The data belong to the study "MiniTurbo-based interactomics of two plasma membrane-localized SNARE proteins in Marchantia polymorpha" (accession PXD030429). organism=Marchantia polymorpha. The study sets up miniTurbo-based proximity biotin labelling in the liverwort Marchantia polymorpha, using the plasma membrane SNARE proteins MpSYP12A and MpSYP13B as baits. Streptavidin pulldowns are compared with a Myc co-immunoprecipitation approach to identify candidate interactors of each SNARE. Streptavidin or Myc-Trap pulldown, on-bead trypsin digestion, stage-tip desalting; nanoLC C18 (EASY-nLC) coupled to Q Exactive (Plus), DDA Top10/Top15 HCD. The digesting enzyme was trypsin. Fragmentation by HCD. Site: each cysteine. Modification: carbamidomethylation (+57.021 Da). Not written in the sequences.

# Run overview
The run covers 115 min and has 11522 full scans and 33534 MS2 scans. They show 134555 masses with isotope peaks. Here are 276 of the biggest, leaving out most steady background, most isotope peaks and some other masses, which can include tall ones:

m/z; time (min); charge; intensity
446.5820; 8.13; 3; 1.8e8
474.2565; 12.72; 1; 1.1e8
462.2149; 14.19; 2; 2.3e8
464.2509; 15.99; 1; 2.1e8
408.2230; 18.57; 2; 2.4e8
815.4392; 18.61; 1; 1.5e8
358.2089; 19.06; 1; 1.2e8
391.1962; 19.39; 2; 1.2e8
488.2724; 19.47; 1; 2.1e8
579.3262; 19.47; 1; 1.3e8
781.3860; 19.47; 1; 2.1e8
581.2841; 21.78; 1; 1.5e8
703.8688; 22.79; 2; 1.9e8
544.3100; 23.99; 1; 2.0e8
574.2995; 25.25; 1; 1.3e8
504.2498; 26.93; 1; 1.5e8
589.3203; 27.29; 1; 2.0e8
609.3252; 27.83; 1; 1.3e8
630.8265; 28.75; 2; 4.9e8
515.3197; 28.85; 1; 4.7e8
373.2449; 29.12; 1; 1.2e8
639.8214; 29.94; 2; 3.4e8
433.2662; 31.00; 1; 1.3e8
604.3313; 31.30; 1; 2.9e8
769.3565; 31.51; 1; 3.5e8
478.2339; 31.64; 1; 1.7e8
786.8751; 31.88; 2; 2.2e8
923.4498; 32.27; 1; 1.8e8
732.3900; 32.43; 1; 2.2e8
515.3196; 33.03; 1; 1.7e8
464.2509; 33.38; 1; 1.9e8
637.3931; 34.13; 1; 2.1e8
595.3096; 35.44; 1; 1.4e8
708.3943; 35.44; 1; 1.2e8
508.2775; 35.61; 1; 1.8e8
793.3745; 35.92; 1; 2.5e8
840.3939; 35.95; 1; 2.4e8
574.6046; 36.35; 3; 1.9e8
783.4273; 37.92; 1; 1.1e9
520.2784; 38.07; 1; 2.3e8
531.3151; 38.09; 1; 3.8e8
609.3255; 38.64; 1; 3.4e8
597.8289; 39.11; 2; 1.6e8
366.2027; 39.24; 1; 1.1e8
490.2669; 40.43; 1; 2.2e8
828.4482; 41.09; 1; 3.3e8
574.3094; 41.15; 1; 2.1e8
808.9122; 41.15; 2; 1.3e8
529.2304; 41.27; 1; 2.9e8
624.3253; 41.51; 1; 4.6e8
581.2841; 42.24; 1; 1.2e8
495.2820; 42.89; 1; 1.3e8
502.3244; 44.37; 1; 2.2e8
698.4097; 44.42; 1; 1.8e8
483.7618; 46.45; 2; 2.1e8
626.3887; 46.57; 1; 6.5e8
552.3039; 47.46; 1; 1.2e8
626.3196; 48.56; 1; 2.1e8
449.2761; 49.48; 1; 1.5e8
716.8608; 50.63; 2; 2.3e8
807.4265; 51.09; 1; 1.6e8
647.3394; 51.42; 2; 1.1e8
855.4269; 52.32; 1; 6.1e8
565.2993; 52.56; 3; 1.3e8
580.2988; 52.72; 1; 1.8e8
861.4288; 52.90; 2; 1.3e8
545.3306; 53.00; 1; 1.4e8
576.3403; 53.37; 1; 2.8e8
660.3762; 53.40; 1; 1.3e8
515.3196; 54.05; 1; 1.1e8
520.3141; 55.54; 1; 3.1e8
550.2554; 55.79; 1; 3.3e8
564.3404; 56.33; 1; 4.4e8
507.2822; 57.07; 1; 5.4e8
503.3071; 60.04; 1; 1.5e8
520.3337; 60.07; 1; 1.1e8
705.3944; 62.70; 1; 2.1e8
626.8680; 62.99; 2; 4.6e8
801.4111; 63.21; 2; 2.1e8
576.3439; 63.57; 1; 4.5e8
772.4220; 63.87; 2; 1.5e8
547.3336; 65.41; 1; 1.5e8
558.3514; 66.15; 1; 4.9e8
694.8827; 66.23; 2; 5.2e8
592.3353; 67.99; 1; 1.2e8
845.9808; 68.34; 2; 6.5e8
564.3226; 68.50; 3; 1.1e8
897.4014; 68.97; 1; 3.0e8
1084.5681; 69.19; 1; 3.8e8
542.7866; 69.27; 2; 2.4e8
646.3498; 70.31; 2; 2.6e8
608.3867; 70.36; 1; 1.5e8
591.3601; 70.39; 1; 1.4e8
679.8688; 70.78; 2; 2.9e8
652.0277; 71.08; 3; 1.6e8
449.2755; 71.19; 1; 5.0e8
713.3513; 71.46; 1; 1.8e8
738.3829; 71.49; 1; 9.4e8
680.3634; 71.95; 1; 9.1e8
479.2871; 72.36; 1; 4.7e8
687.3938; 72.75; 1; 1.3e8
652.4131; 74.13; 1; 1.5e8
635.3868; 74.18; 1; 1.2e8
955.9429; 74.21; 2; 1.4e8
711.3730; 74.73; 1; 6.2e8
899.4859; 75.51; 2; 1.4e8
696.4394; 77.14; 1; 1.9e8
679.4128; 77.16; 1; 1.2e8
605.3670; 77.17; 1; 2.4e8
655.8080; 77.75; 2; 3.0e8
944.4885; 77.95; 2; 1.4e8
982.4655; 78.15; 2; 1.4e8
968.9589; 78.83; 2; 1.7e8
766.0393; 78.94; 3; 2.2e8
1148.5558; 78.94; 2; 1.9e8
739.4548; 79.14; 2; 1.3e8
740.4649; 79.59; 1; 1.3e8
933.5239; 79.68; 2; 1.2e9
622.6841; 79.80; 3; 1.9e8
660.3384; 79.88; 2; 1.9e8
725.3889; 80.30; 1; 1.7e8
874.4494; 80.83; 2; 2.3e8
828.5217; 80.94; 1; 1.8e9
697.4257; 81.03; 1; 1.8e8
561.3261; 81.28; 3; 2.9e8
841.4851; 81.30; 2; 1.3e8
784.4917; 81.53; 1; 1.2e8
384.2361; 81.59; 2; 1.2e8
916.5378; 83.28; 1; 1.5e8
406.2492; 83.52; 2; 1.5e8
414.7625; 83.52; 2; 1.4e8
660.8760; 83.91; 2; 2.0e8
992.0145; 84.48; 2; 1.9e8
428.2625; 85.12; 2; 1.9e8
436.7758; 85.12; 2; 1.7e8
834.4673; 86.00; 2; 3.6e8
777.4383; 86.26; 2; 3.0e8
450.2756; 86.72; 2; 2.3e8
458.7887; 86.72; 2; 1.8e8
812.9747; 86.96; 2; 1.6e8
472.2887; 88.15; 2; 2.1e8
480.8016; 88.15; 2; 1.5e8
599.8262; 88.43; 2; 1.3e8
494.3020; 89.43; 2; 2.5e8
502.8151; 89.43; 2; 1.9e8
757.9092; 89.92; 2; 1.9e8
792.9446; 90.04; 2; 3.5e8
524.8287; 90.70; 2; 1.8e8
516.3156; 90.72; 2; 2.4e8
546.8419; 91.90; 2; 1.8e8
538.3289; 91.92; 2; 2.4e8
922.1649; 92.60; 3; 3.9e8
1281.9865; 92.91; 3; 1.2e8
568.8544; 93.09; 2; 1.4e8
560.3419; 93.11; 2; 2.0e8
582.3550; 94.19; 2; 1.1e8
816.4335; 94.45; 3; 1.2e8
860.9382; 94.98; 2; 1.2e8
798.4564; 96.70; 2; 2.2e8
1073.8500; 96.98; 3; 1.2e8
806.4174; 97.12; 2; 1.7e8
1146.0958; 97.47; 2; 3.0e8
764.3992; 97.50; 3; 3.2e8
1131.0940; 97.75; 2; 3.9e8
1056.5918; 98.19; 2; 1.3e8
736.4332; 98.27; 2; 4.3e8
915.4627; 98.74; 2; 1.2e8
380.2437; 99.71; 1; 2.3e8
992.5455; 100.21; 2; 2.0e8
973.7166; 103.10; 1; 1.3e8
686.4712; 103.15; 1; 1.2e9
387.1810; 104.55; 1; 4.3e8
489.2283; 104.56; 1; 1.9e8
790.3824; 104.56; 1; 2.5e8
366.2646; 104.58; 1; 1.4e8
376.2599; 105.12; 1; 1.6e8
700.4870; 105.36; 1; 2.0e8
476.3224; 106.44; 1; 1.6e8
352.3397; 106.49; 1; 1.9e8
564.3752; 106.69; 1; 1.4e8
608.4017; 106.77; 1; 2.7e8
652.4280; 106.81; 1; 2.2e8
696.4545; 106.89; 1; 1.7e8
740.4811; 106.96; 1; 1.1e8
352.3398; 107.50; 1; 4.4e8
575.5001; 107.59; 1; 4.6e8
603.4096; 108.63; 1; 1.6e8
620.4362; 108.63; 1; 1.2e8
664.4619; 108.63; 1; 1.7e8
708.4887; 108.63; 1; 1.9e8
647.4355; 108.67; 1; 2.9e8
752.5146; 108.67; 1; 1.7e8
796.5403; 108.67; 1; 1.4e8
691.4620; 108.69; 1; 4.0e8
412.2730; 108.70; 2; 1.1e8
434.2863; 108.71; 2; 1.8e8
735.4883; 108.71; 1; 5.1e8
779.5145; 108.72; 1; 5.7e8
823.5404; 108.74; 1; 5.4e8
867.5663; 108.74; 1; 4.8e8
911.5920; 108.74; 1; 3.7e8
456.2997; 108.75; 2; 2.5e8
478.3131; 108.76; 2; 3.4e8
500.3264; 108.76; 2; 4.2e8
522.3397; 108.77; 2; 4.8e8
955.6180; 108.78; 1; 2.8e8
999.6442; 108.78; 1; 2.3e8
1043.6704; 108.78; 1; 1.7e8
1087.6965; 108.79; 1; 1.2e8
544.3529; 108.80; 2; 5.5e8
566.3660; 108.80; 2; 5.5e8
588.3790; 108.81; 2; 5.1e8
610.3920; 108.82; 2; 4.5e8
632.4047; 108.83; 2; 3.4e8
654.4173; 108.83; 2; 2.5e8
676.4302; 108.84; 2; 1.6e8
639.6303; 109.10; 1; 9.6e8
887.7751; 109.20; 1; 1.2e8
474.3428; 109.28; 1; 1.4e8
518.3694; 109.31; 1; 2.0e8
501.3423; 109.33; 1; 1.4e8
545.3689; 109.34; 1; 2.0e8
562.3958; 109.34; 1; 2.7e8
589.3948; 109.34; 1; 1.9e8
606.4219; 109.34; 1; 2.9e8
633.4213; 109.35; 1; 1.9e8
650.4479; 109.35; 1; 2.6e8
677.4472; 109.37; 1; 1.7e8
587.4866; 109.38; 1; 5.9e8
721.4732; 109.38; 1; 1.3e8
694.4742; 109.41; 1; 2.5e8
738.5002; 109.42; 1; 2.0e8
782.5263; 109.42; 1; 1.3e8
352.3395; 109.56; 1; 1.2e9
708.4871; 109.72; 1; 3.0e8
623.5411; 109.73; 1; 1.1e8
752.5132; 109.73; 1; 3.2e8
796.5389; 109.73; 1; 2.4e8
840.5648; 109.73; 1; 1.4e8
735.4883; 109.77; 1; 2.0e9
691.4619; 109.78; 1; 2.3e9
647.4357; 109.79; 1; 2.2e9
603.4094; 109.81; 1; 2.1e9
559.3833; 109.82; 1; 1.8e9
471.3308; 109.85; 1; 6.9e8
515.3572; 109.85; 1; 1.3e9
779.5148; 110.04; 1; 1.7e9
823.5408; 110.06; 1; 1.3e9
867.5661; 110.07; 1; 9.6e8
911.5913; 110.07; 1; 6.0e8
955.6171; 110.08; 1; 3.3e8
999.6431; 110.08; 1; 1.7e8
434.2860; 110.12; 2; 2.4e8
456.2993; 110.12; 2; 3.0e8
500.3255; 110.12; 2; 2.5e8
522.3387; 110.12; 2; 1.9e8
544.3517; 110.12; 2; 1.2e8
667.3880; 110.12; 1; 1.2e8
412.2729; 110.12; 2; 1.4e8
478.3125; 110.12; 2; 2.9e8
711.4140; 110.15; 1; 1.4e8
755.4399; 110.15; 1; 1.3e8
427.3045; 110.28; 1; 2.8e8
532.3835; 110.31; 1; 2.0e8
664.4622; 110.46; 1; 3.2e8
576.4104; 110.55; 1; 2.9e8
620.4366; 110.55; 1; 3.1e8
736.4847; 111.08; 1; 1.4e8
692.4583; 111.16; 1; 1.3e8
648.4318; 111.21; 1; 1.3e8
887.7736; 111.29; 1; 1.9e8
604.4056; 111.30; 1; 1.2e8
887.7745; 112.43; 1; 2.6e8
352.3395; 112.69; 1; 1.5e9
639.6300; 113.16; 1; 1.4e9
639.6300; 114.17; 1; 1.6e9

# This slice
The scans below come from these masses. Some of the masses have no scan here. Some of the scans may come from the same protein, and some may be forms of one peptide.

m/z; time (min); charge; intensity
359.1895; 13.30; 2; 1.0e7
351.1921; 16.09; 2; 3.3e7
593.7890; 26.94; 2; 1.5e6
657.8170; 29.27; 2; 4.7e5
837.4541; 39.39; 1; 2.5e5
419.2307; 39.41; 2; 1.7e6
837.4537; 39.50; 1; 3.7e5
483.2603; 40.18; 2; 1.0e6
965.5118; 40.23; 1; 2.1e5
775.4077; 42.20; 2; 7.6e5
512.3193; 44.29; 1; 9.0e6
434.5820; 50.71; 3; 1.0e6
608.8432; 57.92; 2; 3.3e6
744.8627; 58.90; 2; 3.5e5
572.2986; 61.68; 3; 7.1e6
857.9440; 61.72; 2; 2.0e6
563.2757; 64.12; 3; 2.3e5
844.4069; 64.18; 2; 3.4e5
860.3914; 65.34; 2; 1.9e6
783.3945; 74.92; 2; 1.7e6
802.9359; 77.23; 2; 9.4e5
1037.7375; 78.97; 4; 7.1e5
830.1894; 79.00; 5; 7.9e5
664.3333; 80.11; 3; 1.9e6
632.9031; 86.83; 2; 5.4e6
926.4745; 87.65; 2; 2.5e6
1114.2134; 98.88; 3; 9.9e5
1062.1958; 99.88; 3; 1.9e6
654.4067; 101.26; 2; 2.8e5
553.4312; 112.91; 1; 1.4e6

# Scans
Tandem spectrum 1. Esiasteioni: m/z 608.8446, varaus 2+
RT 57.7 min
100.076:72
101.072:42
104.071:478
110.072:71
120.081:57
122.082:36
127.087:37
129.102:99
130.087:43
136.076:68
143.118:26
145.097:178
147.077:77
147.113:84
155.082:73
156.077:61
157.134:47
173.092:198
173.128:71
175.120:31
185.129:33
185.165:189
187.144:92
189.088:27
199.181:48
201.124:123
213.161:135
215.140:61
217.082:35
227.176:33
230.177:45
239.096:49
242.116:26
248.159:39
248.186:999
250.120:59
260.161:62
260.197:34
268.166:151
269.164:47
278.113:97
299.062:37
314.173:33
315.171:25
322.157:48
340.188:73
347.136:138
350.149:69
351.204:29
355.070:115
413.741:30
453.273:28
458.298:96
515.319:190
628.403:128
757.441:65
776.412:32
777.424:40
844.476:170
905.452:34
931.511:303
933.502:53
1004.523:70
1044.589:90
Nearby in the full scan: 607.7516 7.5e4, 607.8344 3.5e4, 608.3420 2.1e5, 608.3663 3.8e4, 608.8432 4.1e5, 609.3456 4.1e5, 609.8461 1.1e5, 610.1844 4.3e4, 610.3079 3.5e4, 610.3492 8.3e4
Ranking:
1. ATLSSELGPTIK (99%)
From: TORTIFOLIA1/SINE1-2 N-terminal domain-containing protein (Mp_1g19470, A0AAF6ARW8)
Peaks accounted for: {"147.113": "y1", "260.197": "y2", "458.298": "y4", "515.319": "y5", "628.403": "y6", "757.441": "y7", "844.476": "y8", "931.511": "y9", "1044.589": "y10", "173.092": "b2", "129.102": "y1-H2O", "130.087": "y1-NH3", "413.741": "y8-H2O²⁺", "155.082": "b2-H2O", "268.166": "b3-H2O", "145.097": "a2"}

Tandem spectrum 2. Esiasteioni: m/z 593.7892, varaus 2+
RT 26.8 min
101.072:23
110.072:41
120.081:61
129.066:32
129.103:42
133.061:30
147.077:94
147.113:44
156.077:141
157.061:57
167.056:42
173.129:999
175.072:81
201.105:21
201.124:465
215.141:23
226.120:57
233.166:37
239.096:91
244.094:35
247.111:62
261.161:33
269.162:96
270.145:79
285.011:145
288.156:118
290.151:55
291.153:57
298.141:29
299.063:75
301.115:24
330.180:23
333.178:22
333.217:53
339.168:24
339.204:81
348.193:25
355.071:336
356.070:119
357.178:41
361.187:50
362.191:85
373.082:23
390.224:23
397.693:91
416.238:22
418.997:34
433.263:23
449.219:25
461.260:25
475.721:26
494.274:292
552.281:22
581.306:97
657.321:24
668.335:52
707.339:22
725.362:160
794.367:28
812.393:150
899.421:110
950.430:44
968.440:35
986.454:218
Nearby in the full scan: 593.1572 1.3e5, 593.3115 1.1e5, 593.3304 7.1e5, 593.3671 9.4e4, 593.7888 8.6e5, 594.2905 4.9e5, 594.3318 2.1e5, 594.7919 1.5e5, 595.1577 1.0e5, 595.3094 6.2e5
Ranking:
1. SLSSSGSSPQLH (99%)
From: TORTIFOLIA1/SINE1-2 N-terminal domain-containing protein (Mp_1g19470, A0AAF6ARW8)
Peaks accounted for: {"156.077": "y1", "269.162": "y2", "494.274": "y4", "581.306": "y5", "668.335": "y6", "725.362": "y7", "812.393": "y8", "899.421": "y9", "986.454": "y10", "201.124": "b2", "288.156": "b3", "397.693": "y8-H2O²⁺", "968.440": "y10-H2O", "270.145": "b3-H2O", "357.178": "b4-H2O", "173.129": "a2", "147.077": "int(SS-CO)", "157.061": "int(SS-H2O)", "175.072": "int(SS)", "226.120": "int(PQ)", "339.204": "int(PQL)", "101.072": "immonium Q", "110.072": "immonium H"}

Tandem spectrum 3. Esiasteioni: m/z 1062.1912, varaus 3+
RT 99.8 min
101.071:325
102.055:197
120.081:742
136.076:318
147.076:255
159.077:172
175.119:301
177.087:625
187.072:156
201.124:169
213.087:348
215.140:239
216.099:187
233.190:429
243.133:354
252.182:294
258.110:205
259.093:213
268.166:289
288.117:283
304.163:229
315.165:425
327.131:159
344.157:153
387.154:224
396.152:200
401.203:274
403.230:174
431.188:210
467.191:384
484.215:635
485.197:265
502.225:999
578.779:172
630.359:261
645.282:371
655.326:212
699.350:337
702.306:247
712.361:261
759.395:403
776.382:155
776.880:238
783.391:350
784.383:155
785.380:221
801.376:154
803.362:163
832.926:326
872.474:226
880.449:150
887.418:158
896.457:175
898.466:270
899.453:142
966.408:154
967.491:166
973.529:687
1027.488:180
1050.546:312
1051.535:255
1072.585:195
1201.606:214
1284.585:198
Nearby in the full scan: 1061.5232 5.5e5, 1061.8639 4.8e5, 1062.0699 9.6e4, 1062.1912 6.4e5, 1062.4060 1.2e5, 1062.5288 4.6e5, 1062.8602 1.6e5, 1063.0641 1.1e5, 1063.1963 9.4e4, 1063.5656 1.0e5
Ranking:
1. FVTVNLCDIAEAGFEEGEEVTLENLVER via the M+2 peak (85%)
2. FVTVN[Deamidated]LCDIAEAGFEEGEEVTLENLVER via the M+1 peak (5%)
A deamidated peptide is hard to tell from a heavier isotope of the unmodified one.
From: Large ribosomal subunit protein uL15/eL18 domain-containing protein (AXG93_1864s1060, A0A176WPF5)
Peaks accounted for (top candidate): {"175.119": "y1", "304.163": "y2", "403.230": "y3", "630.359": "y5", "759.395": "y6", "872.474": "y7", "973.529": "y8", "1072.585": "y9", "102.055": "immonium E", "120.081": "immonium F"}

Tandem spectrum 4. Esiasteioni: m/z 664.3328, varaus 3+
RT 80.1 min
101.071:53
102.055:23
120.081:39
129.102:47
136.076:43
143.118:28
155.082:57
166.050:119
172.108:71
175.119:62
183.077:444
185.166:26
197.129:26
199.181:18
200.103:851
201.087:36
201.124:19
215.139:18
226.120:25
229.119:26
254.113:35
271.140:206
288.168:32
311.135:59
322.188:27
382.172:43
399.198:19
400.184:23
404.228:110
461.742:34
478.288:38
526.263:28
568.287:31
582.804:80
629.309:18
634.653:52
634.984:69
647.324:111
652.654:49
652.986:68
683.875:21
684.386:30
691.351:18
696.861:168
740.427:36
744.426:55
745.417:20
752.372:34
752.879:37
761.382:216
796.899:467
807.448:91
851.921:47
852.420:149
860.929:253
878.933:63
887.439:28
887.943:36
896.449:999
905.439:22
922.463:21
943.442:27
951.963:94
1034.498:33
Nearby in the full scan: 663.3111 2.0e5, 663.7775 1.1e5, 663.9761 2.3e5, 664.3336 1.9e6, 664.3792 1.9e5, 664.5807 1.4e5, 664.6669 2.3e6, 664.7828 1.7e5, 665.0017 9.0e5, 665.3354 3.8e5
Ranking:
1. AQAQAEVEIEDVTERFR (99%)
From: Large ribosomal subunit protein uL15/eL18 domain-containing protein (AXG93_1864s1060, A0A176WPF5)
Peaks accounted for: {"175.119": "y1", "322.188": "y2", "478.288": "y3", "807.448": "y6", "404.228": "y6²⁺", "461.742": "y7²⁺", "526.263": "y8²⁺", "582.804": "y9²⁺", "647.324": "y10²⁺", "696.861": "y11²⁺", "761.382": "y12²⁺", "796.899": "y13²⁺", "860.929": "y14²⁺", "896.449": "y15²⁺", "200.103": "b2", "271.140": "b3", "399.198": "b4", "691.351": "y5-NH3", "1034.498": "y8-NH3", "752.372": "y12-H2O²⁺", "851.921": "y14-H2O²⁺", "852.420": "y14-NH3²⁺", "887.439": "y15-H2O²⁺", "887.943": "y15-NH3²⁺", "951.963": "y16-NH3²⁺", "183.077": "b2-NH3", "254.113": "b3-NH3", "382.172": "b4-NH3", "172.108": "a2", "201.087": "int(AE)", "201.124": "int(VT)", "229.119": "int(EV)", "400.184": "int(AQAE)", "101.071": "immonium Q", "102.055": "immonium E", "120.081": "immonium F", "752.879": "y12-H2O²⁺ isotope"}

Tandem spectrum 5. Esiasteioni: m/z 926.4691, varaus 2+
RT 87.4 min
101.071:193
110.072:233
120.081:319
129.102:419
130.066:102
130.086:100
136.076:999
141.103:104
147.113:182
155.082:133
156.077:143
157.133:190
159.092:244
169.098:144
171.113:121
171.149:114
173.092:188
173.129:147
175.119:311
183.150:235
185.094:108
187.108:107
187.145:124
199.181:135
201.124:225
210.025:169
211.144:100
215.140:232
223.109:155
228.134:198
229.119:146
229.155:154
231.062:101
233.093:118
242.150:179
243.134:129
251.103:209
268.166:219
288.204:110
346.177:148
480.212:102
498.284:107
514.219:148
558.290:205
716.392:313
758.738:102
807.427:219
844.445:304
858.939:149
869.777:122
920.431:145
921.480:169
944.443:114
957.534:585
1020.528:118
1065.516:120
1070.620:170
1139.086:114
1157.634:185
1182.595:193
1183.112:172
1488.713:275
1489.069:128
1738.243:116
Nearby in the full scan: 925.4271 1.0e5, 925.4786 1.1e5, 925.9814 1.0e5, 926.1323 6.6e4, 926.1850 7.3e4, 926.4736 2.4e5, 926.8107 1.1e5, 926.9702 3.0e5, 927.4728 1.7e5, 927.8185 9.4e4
Ranking:
1. YSIDDTSLLQADEILR (99%)
From: TORTIFOLIA1/SINE1-2 N-terminal domain-containing protein (Mp_1g19470, A0AAF6ARW8)
Peaks accounted for: {"175.119": "y1", "288.204": "y2", "716.392": "y6", "844.445": "y7", "957.534": "y8", "1070.620": "y9", "1157.634": "y10", "251.103": "b2", "233.093": "b2-H2O", "346.177": "b3-H2O", "223.109": "a2", "101.071": "immonium Q", "136.076": "immonium Y"}

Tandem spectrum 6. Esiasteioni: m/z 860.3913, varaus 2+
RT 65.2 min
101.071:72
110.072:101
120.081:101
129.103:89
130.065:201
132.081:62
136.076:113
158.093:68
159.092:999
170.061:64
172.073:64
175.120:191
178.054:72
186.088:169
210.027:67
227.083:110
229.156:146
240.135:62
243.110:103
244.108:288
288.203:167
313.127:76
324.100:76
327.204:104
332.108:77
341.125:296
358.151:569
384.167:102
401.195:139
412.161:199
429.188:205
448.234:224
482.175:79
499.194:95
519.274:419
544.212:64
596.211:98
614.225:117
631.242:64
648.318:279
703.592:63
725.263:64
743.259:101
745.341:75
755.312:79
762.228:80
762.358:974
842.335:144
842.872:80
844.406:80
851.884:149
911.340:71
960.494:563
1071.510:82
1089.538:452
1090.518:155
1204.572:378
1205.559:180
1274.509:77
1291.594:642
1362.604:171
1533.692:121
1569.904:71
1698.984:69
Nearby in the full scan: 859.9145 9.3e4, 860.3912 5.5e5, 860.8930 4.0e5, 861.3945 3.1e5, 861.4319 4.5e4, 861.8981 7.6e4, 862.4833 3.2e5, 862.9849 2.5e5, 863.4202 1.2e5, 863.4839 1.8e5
Ranking:
1. WGNASDEVVNEACLR (99%)
From: TORTIFOLIA1/SINE1-2 N-terminal domain-containing protein (Mp_1g19470, A0AAF6ARW8)
Peaks accounted for: {"175.120": "y1", "288.203": "y2", "448.234": "y3", "519.274": "y4", "648.318": "y5", "762.358": "y6", "960.494": "y8", "1089.538": "y9", "1204.572": "y10", "1291.594": "y11", "1533.692": "y14", "244.108": "b2", "358.151": "b3", "429.188": "b4", "631.242": "b6", "158.093": "y1-NH3", "844.406": "y7-NH3", "341.125": "b3-NH3", "412.161": "b4-NH3", "499.194": "b5-NH3", "614.225": "b6-NH3", "743.259": "b7-NH3", "842.335": "b8-NH3", "401.195": "a4", "851.884": "prec-NH3²⁺", "172.073": "int(GN)", "186.088": "int(NA)", "243.110": "int(GNA)", "332.108": "int(SDE)", "159.092": "immonium W"}

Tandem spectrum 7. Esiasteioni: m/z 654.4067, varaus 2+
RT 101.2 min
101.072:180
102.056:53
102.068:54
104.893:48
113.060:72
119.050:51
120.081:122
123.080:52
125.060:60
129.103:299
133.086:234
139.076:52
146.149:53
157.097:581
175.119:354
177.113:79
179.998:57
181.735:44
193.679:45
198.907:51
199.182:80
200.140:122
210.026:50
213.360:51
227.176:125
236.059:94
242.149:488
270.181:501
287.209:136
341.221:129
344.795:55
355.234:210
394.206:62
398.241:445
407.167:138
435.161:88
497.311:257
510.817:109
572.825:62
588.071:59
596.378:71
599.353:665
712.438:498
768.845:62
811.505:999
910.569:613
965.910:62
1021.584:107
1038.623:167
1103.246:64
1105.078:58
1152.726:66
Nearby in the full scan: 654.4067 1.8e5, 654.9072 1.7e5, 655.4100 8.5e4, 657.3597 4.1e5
Ranking:
1. [Carbamyl]-LLQVVLPIVDR (90%)
From: TORTIFOLIA1/SINE1-2 N-terminal domain-containing protein (Mp_1g19470, A0AAF6ARW8)
Peaks accounted for: {"175.119": "y1", "599.353": "y5", "712.438": "y6", "811.505": "y7", "910.569": "y8", "1038.623": "y9", "157.097": "b1", "270.181": "b2", "398.241": "b3", "497.311": "b4", "596.378": "b5", "510.817": "y9-H2O²⁺", "129.103": "a1", "242.149": "int(LQ)", "341.221": "int(LQV)", "101.072": "immonium Q"}

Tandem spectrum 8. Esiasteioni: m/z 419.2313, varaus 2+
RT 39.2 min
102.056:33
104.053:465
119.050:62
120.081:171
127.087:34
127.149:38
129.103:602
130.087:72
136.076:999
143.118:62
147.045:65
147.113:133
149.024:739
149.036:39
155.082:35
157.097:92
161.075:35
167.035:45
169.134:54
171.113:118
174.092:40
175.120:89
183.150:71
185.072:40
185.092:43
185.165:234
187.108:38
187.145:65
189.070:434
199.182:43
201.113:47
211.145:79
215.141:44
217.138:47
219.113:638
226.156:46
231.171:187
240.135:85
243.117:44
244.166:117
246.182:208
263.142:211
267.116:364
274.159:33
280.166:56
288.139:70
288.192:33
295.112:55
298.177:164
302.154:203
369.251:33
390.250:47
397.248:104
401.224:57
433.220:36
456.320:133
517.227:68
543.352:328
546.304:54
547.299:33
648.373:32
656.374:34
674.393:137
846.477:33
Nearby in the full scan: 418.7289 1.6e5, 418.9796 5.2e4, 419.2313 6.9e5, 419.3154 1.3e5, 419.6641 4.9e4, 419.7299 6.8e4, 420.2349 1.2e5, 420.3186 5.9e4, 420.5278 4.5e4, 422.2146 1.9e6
Ranking:
1. YMSPIVK (85%)
From: TORTIFOLIA1/SINE1-2 N-terminal domain-containing protein (Mp_1g19470, A0AAF6ARW8)
Peaks accounted for: {"147.113": "y1", "246.182": "y2", "456.320": "y4", "543.352": "y5", "674.393": "y6", "295.112": "b2", "129.103": "y1-H2O", "130.087": "y1-NH3", "267.116": "a2", "280.166": "int(SPI-H2O)", "298.177": "int(SPI)", "397.248": "int(SPIV)", "104.053": "immonium M", "136.076": "immonium Y"}

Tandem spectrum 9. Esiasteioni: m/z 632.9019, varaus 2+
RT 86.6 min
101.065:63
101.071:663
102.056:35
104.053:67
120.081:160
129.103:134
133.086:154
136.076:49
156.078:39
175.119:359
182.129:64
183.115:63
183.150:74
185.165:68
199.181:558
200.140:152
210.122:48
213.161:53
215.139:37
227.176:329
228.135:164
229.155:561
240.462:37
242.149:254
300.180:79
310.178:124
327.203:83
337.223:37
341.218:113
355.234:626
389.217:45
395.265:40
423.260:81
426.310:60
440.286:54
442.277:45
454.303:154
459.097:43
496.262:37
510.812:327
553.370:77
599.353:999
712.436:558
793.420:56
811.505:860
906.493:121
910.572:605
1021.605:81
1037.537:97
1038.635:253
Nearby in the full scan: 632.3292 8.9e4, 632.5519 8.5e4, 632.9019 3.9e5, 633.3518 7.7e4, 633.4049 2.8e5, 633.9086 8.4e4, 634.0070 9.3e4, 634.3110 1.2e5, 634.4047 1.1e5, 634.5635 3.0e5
Compared with scan 7, this peptide measures about 43.01 Da lighter. Shared peaks include scan 7's y1, y5, y6, y7, y8 and y9. Shifted by that mass: scan 7's b2 to 227.176, b3 to 355.234, b4 to 454.303, b5 to 553.370.
Ranking:
1. LLQVVLPIVDR (99%)
From: TORTIFOLIA1/SINE1-2 N-terminal domain-containing protein (Mp_1g19470, A0AAF6ARW8)
Peaks accounted for: {"175.119": "y1", "389.217": "y3", "599.353": "y5", "300.180": "y5²⁺", "712.436": "y6", "811.505": "y7", "910.572": "y8", "1038.635": "y9", "227.176": "b2", "355.234": "b3", "454.303": "b4", "553.370": "b5", "1021.605": "y9-NH3", "510.812": "y9-H2O²⁺", "337.223": "b3-H2O", "199.181": "a2", "426.310": "a4", "185.165": "int(VL-CO)", "200.140": "int(QV-CO)", "213.161": "int(VL)", "228.135": "int(QV)", "242.149": "int(LQ)", "327.203": "int(QVV)", "341.218": "int(LQV)", "440.286": "int(LQVV)", "101.071": "immonium Q"}

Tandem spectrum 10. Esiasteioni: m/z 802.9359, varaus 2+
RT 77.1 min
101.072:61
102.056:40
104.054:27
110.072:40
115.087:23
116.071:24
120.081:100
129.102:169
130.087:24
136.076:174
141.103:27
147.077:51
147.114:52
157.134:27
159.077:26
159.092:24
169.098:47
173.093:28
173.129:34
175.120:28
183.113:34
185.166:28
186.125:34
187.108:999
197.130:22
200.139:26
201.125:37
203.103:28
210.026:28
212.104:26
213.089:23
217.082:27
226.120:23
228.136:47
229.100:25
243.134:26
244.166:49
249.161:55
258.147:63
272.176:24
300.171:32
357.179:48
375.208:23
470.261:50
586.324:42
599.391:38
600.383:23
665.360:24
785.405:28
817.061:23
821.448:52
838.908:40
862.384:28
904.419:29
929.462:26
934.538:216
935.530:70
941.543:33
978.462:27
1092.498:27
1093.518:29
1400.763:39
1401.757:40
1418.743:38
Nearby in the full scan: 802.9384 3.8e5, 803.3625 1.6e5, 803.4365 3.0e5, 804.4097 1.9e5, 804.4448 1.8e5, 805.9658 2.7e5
Ranking:
1. AGVEILTHIPASASAPA (85%)
From: TORTIFOLIA1/SINE1-2 N-terminal domain-containing protein (Mp_1g19470, A0AAF6ARW8)
Peaks accounted for: {"187.108": "y2", "258.147": "y3", "228.136": "b3", "357.179": "b4", "470.261": "b5", "821.448": "b8", "934.538": "b9", "1418.743": "b15", "169.098": "y2-H2O", "586.324": "b12-H2O²⁺", "665.360": "b14-H2O²⁺", "1400.763": "b15-H2O", "101.072": "a2", "200.139": "a3", "159.077": "int(AS)", "243.134": "int(EI)", "102.056": "immonium E", "110.072": "immonium H", "1401.757": "b15-H2O isotope"}

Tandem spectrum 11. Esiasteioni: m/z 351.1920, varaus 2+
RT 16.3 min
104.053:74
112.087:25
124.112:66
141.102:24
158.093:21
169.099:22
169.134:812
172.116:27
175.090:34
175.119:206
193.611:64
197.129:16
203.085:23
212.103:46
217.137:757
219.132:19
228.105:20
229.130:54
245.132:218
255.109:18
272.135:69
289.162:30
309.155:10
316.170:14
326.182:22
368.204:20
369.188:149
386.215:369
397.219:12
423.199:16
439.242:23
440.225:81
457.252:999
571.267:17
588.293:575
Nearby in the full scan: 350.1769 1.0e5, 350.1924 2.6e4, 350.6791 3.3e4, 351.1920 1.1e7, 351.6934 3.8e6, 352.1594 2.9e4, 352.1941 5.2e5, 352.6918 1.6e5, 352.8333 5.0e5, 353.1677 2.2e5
Ranking: no peptide assigned

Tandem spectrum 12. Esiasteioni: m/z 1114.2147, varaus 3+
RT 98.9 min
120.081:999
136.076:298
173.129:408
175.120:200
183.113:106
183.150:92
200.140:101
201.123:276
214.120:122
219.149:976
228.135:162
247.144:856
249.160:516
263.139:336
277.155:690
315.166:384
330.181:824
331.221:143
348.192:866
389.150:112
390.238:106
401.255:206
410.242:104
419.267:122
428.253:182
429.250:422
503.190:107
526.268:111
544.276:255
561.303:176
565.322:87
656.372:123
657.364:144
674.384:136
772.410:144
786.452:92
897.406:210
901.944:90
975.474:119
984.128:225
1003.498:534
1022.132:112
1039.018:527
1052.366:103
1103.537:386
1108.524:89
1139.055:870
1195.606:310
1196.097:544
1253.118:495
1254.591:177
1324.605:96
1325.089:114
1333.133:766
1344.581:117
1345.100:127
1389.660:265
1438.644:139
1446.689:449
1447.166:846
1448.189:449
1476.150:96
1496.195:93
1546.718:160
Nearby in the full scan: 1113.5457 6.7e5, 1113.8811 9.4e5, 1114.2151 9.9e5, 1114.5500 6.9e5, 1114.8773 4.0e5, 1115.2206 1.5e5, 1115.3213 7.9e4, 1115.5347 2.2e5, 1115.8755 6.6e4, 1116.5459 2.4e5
Ranking:
1. FVTVNLCDIAEAGFEEGEEVTLENLVERR via the M+2 peak (99%)
From: Large ribosomal subunit protein uL15/eL18 domain-containing protein (AXG93_1864s1060, A0A176WPF5)
Peaks accounted for: {"175.120": "y1", "331.221": "y2", "786.452": "y6", "565.322": "y9²⁺", "772.410": "y13²⁺", "1003.498": "y17²⁺", "1039.018": "y18²⁺", "1103.537": "y19²⁺", "1139.055": "y20²⁺", "1195.606": "y21²⁺", "1253.118": "y22²⁺", "1333.133": "y23²⁺", "1389.660": "y24²⁺", "1446.689": "y25²⁺", "247.144": "b2", "348.192": "b3", "561.303": "b5", "674.384": "b6", "1324.605": "y23-NH3²⁺", "330.181": "b3-H2O", "429.250": "b4-H2O", "544.276": "b5-NH3", "656.372": "b6-H2O", "657.364": "b6-NH3", "219.149": "a2", "173.129": "int(VT-CO)", "183.113": "int(VT-H2O)", "200.140": "int(NL-CO)", "201.123": "int(VT)", "214.120": "int(VN)", "228.135": "int(NL)", "315.166": "int(TVN)", "389.150": "int(LCD)", "428.253": "int(TVNL)", "503.190": "int(NLCD)", "120.081": "immonium F"}

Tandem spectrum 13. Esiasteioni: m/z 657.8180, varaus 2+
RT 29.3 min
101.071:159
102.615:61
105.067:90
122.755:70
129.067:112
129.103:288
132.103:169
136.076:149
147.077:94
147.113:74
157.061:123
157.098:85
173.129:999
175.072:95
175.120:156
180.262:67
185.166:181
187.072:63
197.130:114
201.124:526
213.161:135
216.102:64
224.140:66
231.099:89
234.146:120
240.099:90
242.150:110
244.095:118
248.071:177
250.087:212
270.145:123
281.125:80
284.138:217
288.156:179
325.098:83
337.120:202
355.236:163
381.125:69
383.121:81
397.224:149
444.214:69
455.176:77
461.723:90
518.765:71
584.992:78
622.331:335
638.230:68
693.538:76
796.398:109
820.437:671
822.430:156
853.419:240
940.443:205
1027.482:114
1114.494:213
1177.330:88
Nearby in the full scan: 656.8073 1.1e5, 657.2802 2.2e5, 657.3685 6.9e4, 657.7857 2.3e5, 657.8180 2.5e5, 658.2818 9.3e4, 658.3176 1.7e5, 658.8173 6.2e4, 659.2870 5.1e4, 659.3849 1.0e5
Against scan 2, the neutral mass is about 128.06 Da heavier. Shared peaks include that scan's b2 and b3. Moved by the same mass: scan 2's y1 to 284.138 (y2 here), y2 to 397.224 (y3 here), y4 to 622.331 (y5 here), y6 to 796.398 (y7 here), y7 to 853.419 (y8 here).
Ranking:
1. SLSSSGSSPQLHQ (99%)
From: TORTIFOLIA1/SINE1-2 N-terminal domain-containing protein (Mp_1g19470, A0AAF6ARW8)
Peaks accounted for: {"147.077": "y1", "284.138": "y2", "397.224": "y3", "622.331": "y5", "796.398": "y7", "853.419": "y8", "940.443": "y9", "1027.482": "y10", "201.124": "b2", "288.156": "b3", "129.067": "y1-H2O", "461.723": "y9-H2O²⁺", "270.145": "b3-H2O", "444.214": "b5-H2O", "173.129": "a2", "157.061": "int(SS-H2O)", "175.072": "int(SS)", "242.150": "int(QL)", "101.071": "immonium Q"}

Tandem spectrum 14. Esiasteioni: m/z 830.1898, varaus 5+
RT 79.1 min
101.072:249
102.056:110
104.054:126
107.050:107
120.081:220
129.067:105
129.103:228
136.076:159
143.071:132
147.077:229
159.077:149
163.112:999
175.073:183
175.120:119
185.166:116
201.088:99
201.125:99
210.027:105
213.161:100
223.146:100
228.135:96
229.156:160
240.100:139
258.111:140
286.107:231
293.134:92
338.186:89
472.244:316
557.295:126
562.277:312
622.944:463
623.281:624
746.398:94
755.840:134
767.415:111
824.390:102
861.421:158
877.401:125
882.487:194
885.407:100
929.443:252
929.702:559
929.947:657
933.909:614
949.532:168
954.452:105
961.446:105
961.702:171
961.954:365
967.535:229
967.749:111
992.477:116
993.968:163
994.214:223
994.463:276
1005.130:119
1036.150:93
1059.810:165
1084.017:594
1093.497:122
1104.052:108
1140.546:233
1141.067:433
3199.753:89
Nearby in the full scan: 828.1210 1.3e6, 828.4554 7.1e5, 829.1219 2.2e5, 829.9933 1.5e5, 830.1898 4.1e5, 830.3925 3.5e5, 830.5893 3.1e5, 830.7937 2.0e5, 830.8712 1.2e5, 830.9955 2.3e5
Ranking:
1. SSEQPLRTAADEDVIRPADDIPGSDCKETMDALCNLR via the M+1 peak (90%)
From: TORTIFOLIA1/SINE1-2 N-terminal domain-containing protein (Mp_1g19470, A0AAF6ARW8)
Peaks accounted for: {"175.120": "y1", "562.277": "y4", "338.186": "y5²⁺", "746.398": "y6", "861.421": "y7", "992.477": "y8", "1093.497": "y9", "755.840": "y12²⁺", "933.909": "y16²⁺", "622.944": "y16³⁺", "954.452": "y25³⁺", "175.073": "b2", "1084.017": "b20²⁺", "1140.546": "b21²⁺", "286.107": "b3-H2O", "147.077": "a2", "258.111": "int(AAD)", "101.072": "immonium Q", "102.056": "immonium E", "104.054": "immonium M", "623.281": "y16³⁺ isotope"}

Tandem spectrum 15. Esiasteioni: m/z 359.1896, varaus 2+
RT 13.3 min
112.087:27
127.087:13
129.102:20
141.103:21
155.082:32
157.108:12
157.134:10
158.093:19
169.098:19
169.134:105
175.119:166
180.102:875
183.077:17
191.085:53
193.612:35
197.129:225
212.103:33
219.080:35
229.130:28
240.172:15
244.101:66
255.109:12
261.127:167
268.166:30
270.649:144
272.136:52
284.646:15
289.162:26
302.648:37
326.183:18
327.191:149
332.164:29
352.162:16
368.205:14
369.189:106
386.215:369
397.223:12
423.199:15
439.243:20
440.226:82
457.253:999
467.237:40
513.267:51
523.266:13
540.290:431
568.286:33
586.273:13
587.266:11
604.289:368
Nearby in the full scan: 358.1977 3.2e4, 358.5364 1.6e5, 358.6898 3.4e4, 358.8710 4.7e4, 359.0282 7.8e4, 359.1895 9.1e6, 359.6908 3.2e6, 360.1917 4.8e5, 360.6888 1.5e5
Ranking: unidentified

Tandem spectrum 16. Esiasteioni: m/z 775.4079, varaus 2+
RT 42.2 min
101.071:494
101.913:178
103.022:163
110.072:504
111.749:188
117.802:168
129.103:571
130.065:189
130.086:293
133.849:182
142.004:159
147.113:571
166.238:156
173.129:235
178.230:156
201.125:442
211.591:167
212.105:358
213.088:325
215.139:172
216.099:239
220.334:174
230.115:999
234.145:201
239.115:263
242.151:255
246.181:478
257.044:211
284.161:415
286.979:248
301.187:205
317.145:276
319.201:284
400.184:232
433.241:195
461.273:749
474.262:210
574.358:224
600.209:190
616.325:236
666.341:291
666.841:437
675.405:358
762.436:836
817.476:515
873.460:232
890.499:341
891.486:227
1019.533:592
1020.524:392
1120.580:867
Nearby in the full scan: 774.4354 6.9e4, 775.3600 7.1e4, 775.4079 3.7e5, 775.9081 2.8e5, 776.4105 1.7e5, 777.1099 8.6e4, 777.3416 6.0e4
Ranking:
1. ISTQTEQSTISQVK (99%)
From: TORTIFOLIA1/SINE1-2 N-terminal domain-containing protein (Mp_1g19470, A0AAF6ARW8)
Peaks accounted for: {"147.113": "y1", "246.181": "y2", "461.273": "y4", "574.358": "y5", "675.405": "y6", "762.436": "y7", "890.499": "y8", "1019.533": "y9", "1120.580": "y10", "201.125": "b2", "129.103": "y1-H2O", "130.086": "y1-NH3", "873.460": "y8-NH3", "666.341": "y12-H2O²⁺", "666.841": "y12-NH3²⁺", "284.161": "b3-H2O", "173.129": "a2", "212.105": "int(TQ-H2O)", "215.139": "int(TI)", "216.099": "int(QS)", "230.115": "int(TQ)", "317.145": "int(STQ)", "101.071": "immonium Q"}

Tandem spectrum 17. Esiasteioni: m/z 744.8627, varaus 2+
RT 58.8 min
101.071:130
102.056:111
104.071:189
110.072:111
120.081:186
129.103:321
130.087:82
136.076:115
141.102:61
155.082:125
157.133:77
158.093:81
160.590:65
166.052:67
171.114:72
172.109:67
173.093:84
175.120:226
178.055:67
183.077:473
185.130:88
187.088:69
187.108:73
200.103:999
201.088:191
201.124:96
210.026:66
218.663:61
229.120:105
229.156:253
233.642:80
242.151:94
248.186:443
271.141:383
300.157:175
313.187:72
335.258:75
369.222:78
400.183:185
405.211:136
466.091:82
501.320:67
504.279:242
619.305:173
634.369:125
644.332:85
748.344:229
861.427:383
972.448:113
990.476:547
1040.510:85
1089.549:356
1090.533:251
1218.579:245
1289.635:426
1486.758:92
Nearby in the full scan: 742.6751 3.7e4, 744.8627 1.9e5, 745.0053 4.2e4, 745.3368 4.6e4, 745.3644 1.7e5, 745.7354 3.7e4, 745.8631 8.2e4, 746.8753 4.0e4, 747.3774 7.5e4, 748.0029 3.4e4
Relative to scan 4, the neutral mass is about 502.27 Da lighter. Recurring here: that scan's b2, b3 and y1.
Ranking:
1. AQAEVEIEDVTER (99%)
From: Large ribosomal subunit protein uL15/eL18 domain-containing protein (AXG93_1864s1060, A0A176WPF5)
Peaks accounted for: {"175.120": "y1", "405.211": "y3", "504.279": "y4", "619.305": "y5", "748.344": "y6", "861.427": "y7", "990.476": "y8", "1089.549": "y9", "1218.579": "y10", "1289.635": "y11", "200.103": "b2", "271.141": "b3", "400.183": "b4", "158.093": "y1-NH3", "183.077": "b2-NH3", "172.109": "a2", "173.093": "int(AE-CO)", "201.088": "int(AE)", "201.124": "int(VT)", "229.120": "int(EV)", "300.157": "int(AEV)", "101.071": "immonium Q", "102.056": "immonium E"}

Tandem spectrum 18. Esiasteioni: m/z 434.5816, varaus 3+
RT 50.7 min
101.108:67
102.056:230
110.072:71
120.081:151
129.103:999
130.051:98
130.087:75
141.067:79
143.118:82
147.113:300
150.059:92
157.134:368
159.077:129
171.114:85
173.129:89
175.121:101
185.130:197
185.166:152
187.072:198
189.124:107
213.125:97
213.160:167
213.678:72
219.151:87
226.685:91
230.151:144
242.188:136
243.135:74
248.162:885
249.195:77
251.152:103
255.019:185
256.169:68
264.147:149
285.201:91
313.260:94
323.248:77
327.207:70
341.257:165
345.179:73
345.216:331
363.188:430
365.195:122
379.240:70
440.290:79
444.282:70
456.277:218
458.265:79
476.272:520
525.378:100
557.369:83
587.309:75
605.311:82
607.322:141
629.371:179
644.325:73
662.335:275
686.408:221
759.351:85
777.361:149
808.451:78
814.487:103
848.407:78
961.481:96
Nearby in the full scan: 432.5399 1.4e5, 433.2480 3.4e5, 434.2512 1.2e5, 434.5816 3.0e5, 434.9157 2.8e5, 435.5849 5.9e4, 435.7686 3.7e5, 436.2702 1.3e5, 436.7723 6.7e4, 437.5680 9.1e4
Ranking:
1. LKVLADGELDTK (99%)
From: Large ribosomal subunit protein uL15/eL18 domain-containing protein (AXG93_1864s1060, A0A176WPF5)
Peaks accounted for: {"147.113": "y1", "248.162": "y2", "363.188": "y3", "476.272": "y4", "605.311": "y5", "662.335": "y6", "777.361": "y7", "848.407": "y8", "961.481": "y9", "242.188": "b2", "341.257": "b3", "525.378": "b5", "129.103": "y1-H2O", "130.087": "y1-NH3", "230.151": "y2-H2O", "345.179": "y3-H2O", "458.265": "y4-H2O", "587.309": "y5-H2O", "644.325": "y6-H2O", "759.351": "y7-H2O", "323.248": "b3-H2O", "808.451": "b8-H2O", "313.260": "a3", "101.108": "immonium K", "102.056": "immonium E"}

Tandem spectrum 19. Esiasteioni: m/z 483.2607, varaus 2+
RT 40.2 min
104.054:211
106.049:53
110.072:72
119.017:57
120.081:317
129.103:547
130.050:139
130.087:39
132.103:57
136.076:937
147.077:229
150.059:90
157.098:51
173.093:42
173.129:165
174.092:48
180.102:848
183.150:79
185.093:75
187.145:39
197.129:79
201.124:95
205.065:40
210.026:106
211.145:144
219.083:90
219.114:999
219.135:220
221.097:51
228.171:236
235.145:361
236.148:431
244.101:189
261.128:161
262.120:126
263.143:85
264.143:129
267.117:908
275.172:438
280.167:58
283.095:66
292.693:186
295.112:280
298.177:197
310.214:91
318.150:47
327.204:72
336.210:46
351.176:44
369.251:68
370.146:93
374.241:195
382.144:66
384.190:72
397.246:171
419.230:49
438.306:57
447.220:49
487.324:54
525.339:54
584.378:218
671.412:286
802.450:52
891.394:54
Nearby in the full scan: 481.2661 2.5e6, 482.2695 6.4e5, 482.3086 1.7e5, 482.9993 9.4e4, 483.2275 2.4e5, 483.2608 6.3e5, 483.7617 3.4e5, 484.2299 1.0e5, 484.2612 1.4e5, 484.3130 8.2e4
Against scan 8, the neutral mass is about 128.06 Da heavier. Recurring here: that scan's b2. Moved by the same mass: scan 8's y1 to 275.172 (y2 here), y2 to 374.241 (y3 here), y4 to 584.378 (y5 here), y5 to 671.412 (y6 here), y6 to 802.450 (y7 here).
Ranking:
1. YMSPIVKQ (99%)
From: TORTIFOLIA1/SINE1-2 N-terminal domain-containing protein (Mp_1g19470, A0AAF6ARW8)
Peaks accounted for: {"147.077": "y1", "275.172": "y2", "374.241": "y3", "487.324": "y4", "584.378": "y5", "292.693": "y5²⁺", "671.412": "y6", "336.210": "y6²⁺", "802.450": "y7", "295.112": "b2", "382.144": "b3", "130.050": "y1-NH3", "327.204": "y6-H2O²⁺", "267.117": "a2", "280.167": "int(SPI-H2O)", "298.177": "int(SPI)", "310.214": "int(PIV)", "397.246": "int(SPIV)", "438.306": "int(PIVK)", "104.054": "immonium M", "136.076": "immonium Y"}

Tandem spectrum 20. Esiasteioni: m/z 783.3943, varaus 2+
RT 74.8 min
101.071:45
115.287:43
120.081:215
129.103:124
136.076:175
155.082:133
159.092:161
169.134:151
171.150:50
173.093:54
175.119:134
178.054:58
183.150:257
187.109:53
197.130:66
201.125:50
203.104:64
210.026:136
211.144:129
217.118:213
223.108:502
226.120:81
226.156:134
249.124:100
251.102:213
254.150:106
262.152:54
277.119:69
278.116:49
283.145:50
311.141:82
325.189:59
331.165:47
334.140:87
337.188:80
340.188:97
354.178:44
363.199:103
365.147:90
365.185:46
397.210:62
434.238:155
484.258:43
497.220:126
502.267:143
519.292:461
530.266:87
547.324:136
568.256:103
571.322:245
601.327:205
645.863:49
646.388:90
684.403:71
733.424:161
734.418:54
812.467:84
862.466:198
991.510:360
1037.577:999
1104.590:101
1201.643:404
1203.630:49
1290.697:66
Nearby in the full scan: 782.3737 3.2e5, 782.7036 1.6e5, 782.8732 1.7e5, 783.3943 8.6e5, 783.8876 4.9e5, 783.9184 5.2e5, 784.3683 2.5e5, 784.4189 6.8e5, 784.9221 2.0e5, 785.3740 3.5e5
Ranking:
1. SYNPIEESVLATSR (99%)
From: TORTIFOLIA1/SINE1-2 N-terminal domain-containing protein (Mp_1g19470, A0AAF6ARW8)
Peaks accounted for: {"175.119": "y1", "262.152": "y2", "363.199": "y3", "434.238": "y4", "547.324": "y5", "646.388": "y6", "733.424": "y7", "862.466": "y8", "991.510": "y9", "1104.590": "y10", "1201.643": "y11", "601.327": "y11²⁺", "251.102": "b2", "365.147": "b3", "223.108": "a2", "325.189": "int(NPI)", "340.188": "int(PIE)", "136.076": "immonium Y"}
Probably mixed in: FEGPVPQQLPLGER (2+), giving b2 277.119, b3 334.140, b5 530.266, y5 571.322, y6 684.403, y7 812.467, y9 1037.577

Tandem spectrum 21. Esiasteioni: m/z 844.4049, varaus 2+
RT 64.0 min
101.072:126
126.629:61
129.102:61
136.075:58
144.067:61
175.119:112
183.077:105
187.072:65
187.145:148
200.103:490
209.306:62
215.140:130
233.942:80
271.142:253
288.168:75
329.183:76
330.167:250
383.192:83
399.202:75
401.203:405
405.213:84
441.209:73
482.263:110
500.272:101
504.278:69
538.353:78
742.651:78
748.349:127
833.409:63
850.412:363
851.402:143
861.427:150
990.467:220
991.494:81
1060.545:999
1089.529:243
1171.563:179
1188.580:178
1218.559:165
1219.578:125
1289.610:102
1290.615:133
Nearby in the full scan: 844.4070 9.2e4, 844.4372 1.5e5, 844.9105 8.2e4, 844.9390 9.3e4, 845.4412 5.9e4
Against scan 17, this peptide measures about 199.08 Da heavier. Shared peaks include scan 17's y1, y3, y4, y6, y7, y8, y9 and y11.
Ranking:
1. AQAQAEVEIEDVTER (90%)
From: Large ribosomal subunit protein uL15/eL18 domain-containing protein (AXG93_1864s1060, A0A176WPF5)
Peaks accounted for: {"175.119": "y1", "405.213": "y3", "504.278": "y4", "748.349": "y6", "861.427": "y7", "990.467": "y8", "1089.529": "y9", "1289.610": "y11", "200.103": "b2", "271.142": "b3", "399.202": "b4", "183.077": "b2-NH3", "330.167": "int(VTE)", "101.072": "immonium Q", "1290.615": "y11 isotope"}

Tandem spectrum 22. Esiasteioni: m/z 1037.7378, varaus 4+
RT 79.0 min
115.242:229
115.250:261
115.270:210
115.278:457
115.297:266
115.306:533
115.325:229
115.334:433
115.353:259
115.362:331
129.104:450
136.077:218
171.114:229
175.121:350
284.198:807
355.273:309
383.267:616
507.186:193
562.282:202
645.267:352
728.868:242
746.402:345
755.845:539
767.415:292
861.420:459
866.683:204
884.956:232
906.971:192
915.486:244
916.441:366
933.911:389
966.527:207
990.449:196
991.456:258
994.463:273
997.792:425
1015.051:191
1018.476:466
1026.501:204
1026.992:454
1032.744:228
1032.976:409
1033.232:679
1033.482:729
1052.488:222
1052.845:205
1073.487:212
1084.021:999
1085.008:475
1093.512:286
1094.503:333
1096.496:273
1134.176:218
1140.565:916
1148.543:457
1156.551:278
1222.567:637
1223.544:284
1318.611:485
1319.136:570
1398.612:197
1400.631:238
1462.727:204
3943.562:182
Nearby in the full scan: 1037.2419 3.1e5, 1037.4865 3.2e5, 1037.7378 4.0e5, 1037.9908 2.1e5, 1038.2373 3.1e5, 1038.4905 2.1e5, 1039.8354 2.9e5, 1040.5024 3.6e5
Ranking:
1. SSEQPLRTAADEDVIRPADDIPGSDCKETMDALCNLR via the M+2 peak (90%)
From: TORTIFOLIA1/SINE1-2 N-terminal domain-containing protein (Mp_1g19470, A0AAF6ARW8)
Peaks accounted for: {"175.121": "y1", "562.282": "y4", "746.402": "y6", "861.420": "y7", "1093.512": "y9", "1222.567": "y10", "755.845": "y12²⁺", "933.911": "y16²⁺", "990.449": "y17²⁺", "1156.551": "b11", "1400.631": "b13", "884.956": "b16²⁺", "1026.501": "b19²⁺", "1084.021": "b20²⁺", "1140.565": "b21²⁺", "1318.611": "b25²⁺", "1018.476": "b28³⁺", "1134.176": "b31³⁺", "1096.496": "y19-H2O²⁺", "1032.744": "prec-H2O⁴⁺", "1032.976": "prec-NH3⁴⁺", "645.267": "int(PGSDCK)", "1033.232": "prec-NH3⁴⁺ isotope", "1033.482": "prec-NH3⁴⁺ 2nd isotope"}

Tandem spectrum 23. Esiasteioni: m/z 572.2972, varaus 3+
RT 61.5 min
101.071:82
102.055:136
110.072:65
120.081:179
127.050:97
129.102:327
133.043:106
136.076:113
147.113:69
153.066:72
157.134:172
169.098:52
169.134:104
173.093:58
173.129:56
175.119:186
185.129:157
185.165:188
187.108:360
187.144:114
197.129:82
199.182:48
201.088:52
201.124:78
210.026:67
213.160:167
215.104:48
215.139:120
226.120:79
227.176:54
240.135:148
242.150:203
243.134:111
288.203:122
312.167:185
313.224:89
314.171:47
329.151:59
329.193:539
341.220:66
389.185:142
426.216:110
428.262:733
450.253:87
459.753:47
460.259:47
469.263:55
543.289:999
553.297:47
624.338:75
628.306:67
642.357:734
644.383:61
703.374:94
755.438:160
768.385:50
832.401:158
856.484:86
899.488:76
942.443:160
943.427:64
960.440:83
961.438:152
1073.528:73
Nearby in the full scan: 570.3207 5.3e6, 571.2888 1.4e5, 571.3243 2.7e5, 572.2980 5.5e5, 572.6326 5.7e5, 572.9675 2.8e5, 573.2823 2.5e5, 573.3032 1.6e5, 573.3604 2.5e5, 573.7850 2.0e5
Ranking:
1. EKLEAAGCTLVDVPGR (99%)
From: Large ribosomal subunit protein uL15/eL18 domain-containing protein (AXG93_1864s1060, A0A176WPF5)
Peaks accounted for: {"175.119": "y1", "329.193": "y3", "428.262": "y4", "543.289": "y5", "755.438": "y7", "856.484": "y8", "642.357": "b6", "960.440": "b9", "1073.528": "b10", "312.167": "y3-NH3", "240.135": "b2-H2O", "553.297": "b5-H2O", "624.338": "b6-H2O", "942.443": "b9-H2O", "943.427": "b9-NH3", "102.055": "a1", "169.134": "int(VP-CO)", "173.093": "int(EA-CO)", "185.165": "int(LV-CO)", "187.108": "int(VD-CO)", "187.144": "int(TL-CO)", "197.129": "int(VP)", "201.088": "int(EA)", "213.160": "int(LV)", "215.104": "int(VD)", "215.139": "int(TL)", "243.134": "int(LE)", "314.171": "int(LEA)", "133.043": "immonium C(cam)"}

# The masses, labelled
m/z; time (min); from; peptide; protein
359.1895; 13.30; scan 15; unknown; -
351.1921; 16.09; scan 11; unknown; -
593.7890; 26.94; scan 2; SLSSSGSSPQLH; TORTIFOLIA1/SINE1-2 N-terminal domain-containing protein (A0AAF6ARW8)
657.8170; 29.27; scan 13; SLSSSGSSPQLHQ; TORTIFOLIA1/SINE1-2 N-terminal domain-containing protein (A0AAF6ARW8)
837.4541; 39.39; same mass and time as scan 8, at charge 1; YMSPIVK; TORTIFOLIA1/SINE1-2 N-terminal domain-containing protein (A0AAF6ARW8)
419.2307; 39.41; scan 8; YMSPIVK; TORTIFOLIA1/SINE1-2 N-terminal domain-containing protein (A0AAF6ARW8)
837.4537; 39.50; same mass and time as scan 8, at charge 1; YMSPIVK; TORTIFOLIA1/SINE1-2 N-terminal domain-containing protein (A0AAF6ARW8)
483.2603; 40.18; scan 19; YMSPIVKQ; TORTIFOLIA1/SINE1-2 N-terminal domain-containing protein (A0AAF6ARW8)
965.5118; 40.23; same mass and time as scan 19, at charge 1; YMSPIVKQ; TORTIFOLIA1/SINE1-2 N-terminal domain-containing protein (A0AAF6ARW8)
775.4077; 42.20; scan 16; ISTQTEQSTISQVK; TORTIFOLIA1/SINE1-2 N-terminal domain-containing protein (A0AAF6ARW8)
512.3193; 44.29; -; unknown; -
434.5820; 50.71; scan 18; LKVLADGELDTK; Large ribosomal subunit protein uL15/eL18 domain-containing protein (A0A176WPF5)
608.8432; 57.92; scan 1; ATLSSELGPTIK; TORTIFOLIA1/SINE1-2 N-terminal domain-containing protein (A0AAF6ARW8)
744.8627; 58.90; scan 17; AQAEVEIEDVTER; Large ribosomal subunit protein uL15/eL18 domain-containing protein (A0A176WPF5)
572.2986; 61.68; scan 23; EKLEAAGCTLVDVPGR; Large ribosomal subunit protein uL15/eL18 domain-containing protein (A0A176WPF5)
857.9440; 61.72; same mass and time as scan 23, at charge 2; EKLEAAGCTLVDVPGR; Large ribosomal subunit protein uL15/eL18 domain-containing protein (A0A176WPF5)
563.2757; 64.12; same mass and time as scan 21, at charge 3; AQAQAEVEIEDVTER; Large ribosomal subunit protein uL15/eL18 domain-containing protein (A0A176WPF5)
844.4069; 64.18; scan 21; AQAQAEVEIEDVTER; Large ribosomal subunit protein uL15/eL18 domain-containing protein (A0A176WPF5)
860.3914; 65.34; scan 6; WGNASDEVVNEACLR; TORTIFOLIA1/SINE1-2 N-terminal domain-containing protein (A0AAF6ARW8)
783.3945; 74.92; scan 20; SYNPIEESVLATSR; TORTIFOLIA1/SINE1-2 N-terminal domain-containing protein (A0AAF6ARW8)
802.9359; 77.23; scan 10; AGVEILTHIPASASAPA; TORTIFOLIA1/SINE1-2 N-terminal domain-containing protein (A0AAF6ARW8)
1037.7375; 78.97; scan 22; SSEQPLRTAADEDVIRPADDIPGSDCKETMDALCNLR via the M+2 peak; TORTIFOLIA1/SINE1-2 N-terminal domain-containing protein (A0AAF6ARW8)
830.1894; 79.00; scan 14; SSEQPLRTAADEDVIRPADDIPGSDCKETMDALCNLR via the M+1 peak; TORTIFOLIA1/SINE1-2 N-terminal domain-containing protein (A0AAF6ARW8)
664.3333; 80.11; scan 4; AQAQAEVEIEDVTERFR; Large ribosomal subunit protein uL15/eL18 domain-containing protein (A0A176WPF5)
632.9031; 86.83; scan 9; LLQVVLPIVDR; TORTIFOLIA1/SINE1-2 N-terminal domain-containing protein (A0AAF6ARW8)
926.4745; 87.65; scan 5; YSIDDTSLLQADEILR; TORTIFOLIA1/SINE1-2 N-terminal domain-containing protein (A0AAF6ARW8)
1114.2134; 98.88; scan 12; FVTVNLCDIAEAGFEEGEEVTLENLVERR via the M+2 peak; Large ribosomal subunit protein uL15/eL18 domain-containing protein (A0A176WPF5)
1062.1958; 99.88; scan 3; FVTVNLCDIAEAGFEEGEEVTLENLVER via the M+2 peak; Large ribosomal subunit protein uL15/eL18 domain-containing protein (A0A176WPF5)
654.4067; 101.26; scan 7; [Carbamyl]-LLQVVLPIVDR; TORTIFOLIA1/SINE1-2 N-terminal domain-containing protein (A0AAF6ARW8)
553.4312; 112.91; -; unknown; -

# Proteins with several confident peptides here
- Scans 1, 2, 5, 6, 7, 8, 9, 10, 13, 14, 16, 19, 20 and 22: 12 peptides of TORTIFOLIA1/SINE1-2 N-terminal domain-containing protein (Mp_1g19470, A0AAF6ARW8). These scans cover residues 14-21, 101-113, 125-140, 174-188, 228-244, 255-277, 523-536, 579-592 and 635-671 of its 970 residues.
- Scans 3, 4, 12, 17, 18, 21 and 23: 7 peptides of Large ribosomal subunit protein uL15/eL18 domain-containing protein (AXG93_1864s1060, A0A176WPF5). These scans cover residues 65-81, 157-185, 198-209 and 223-238 of its 268 residues.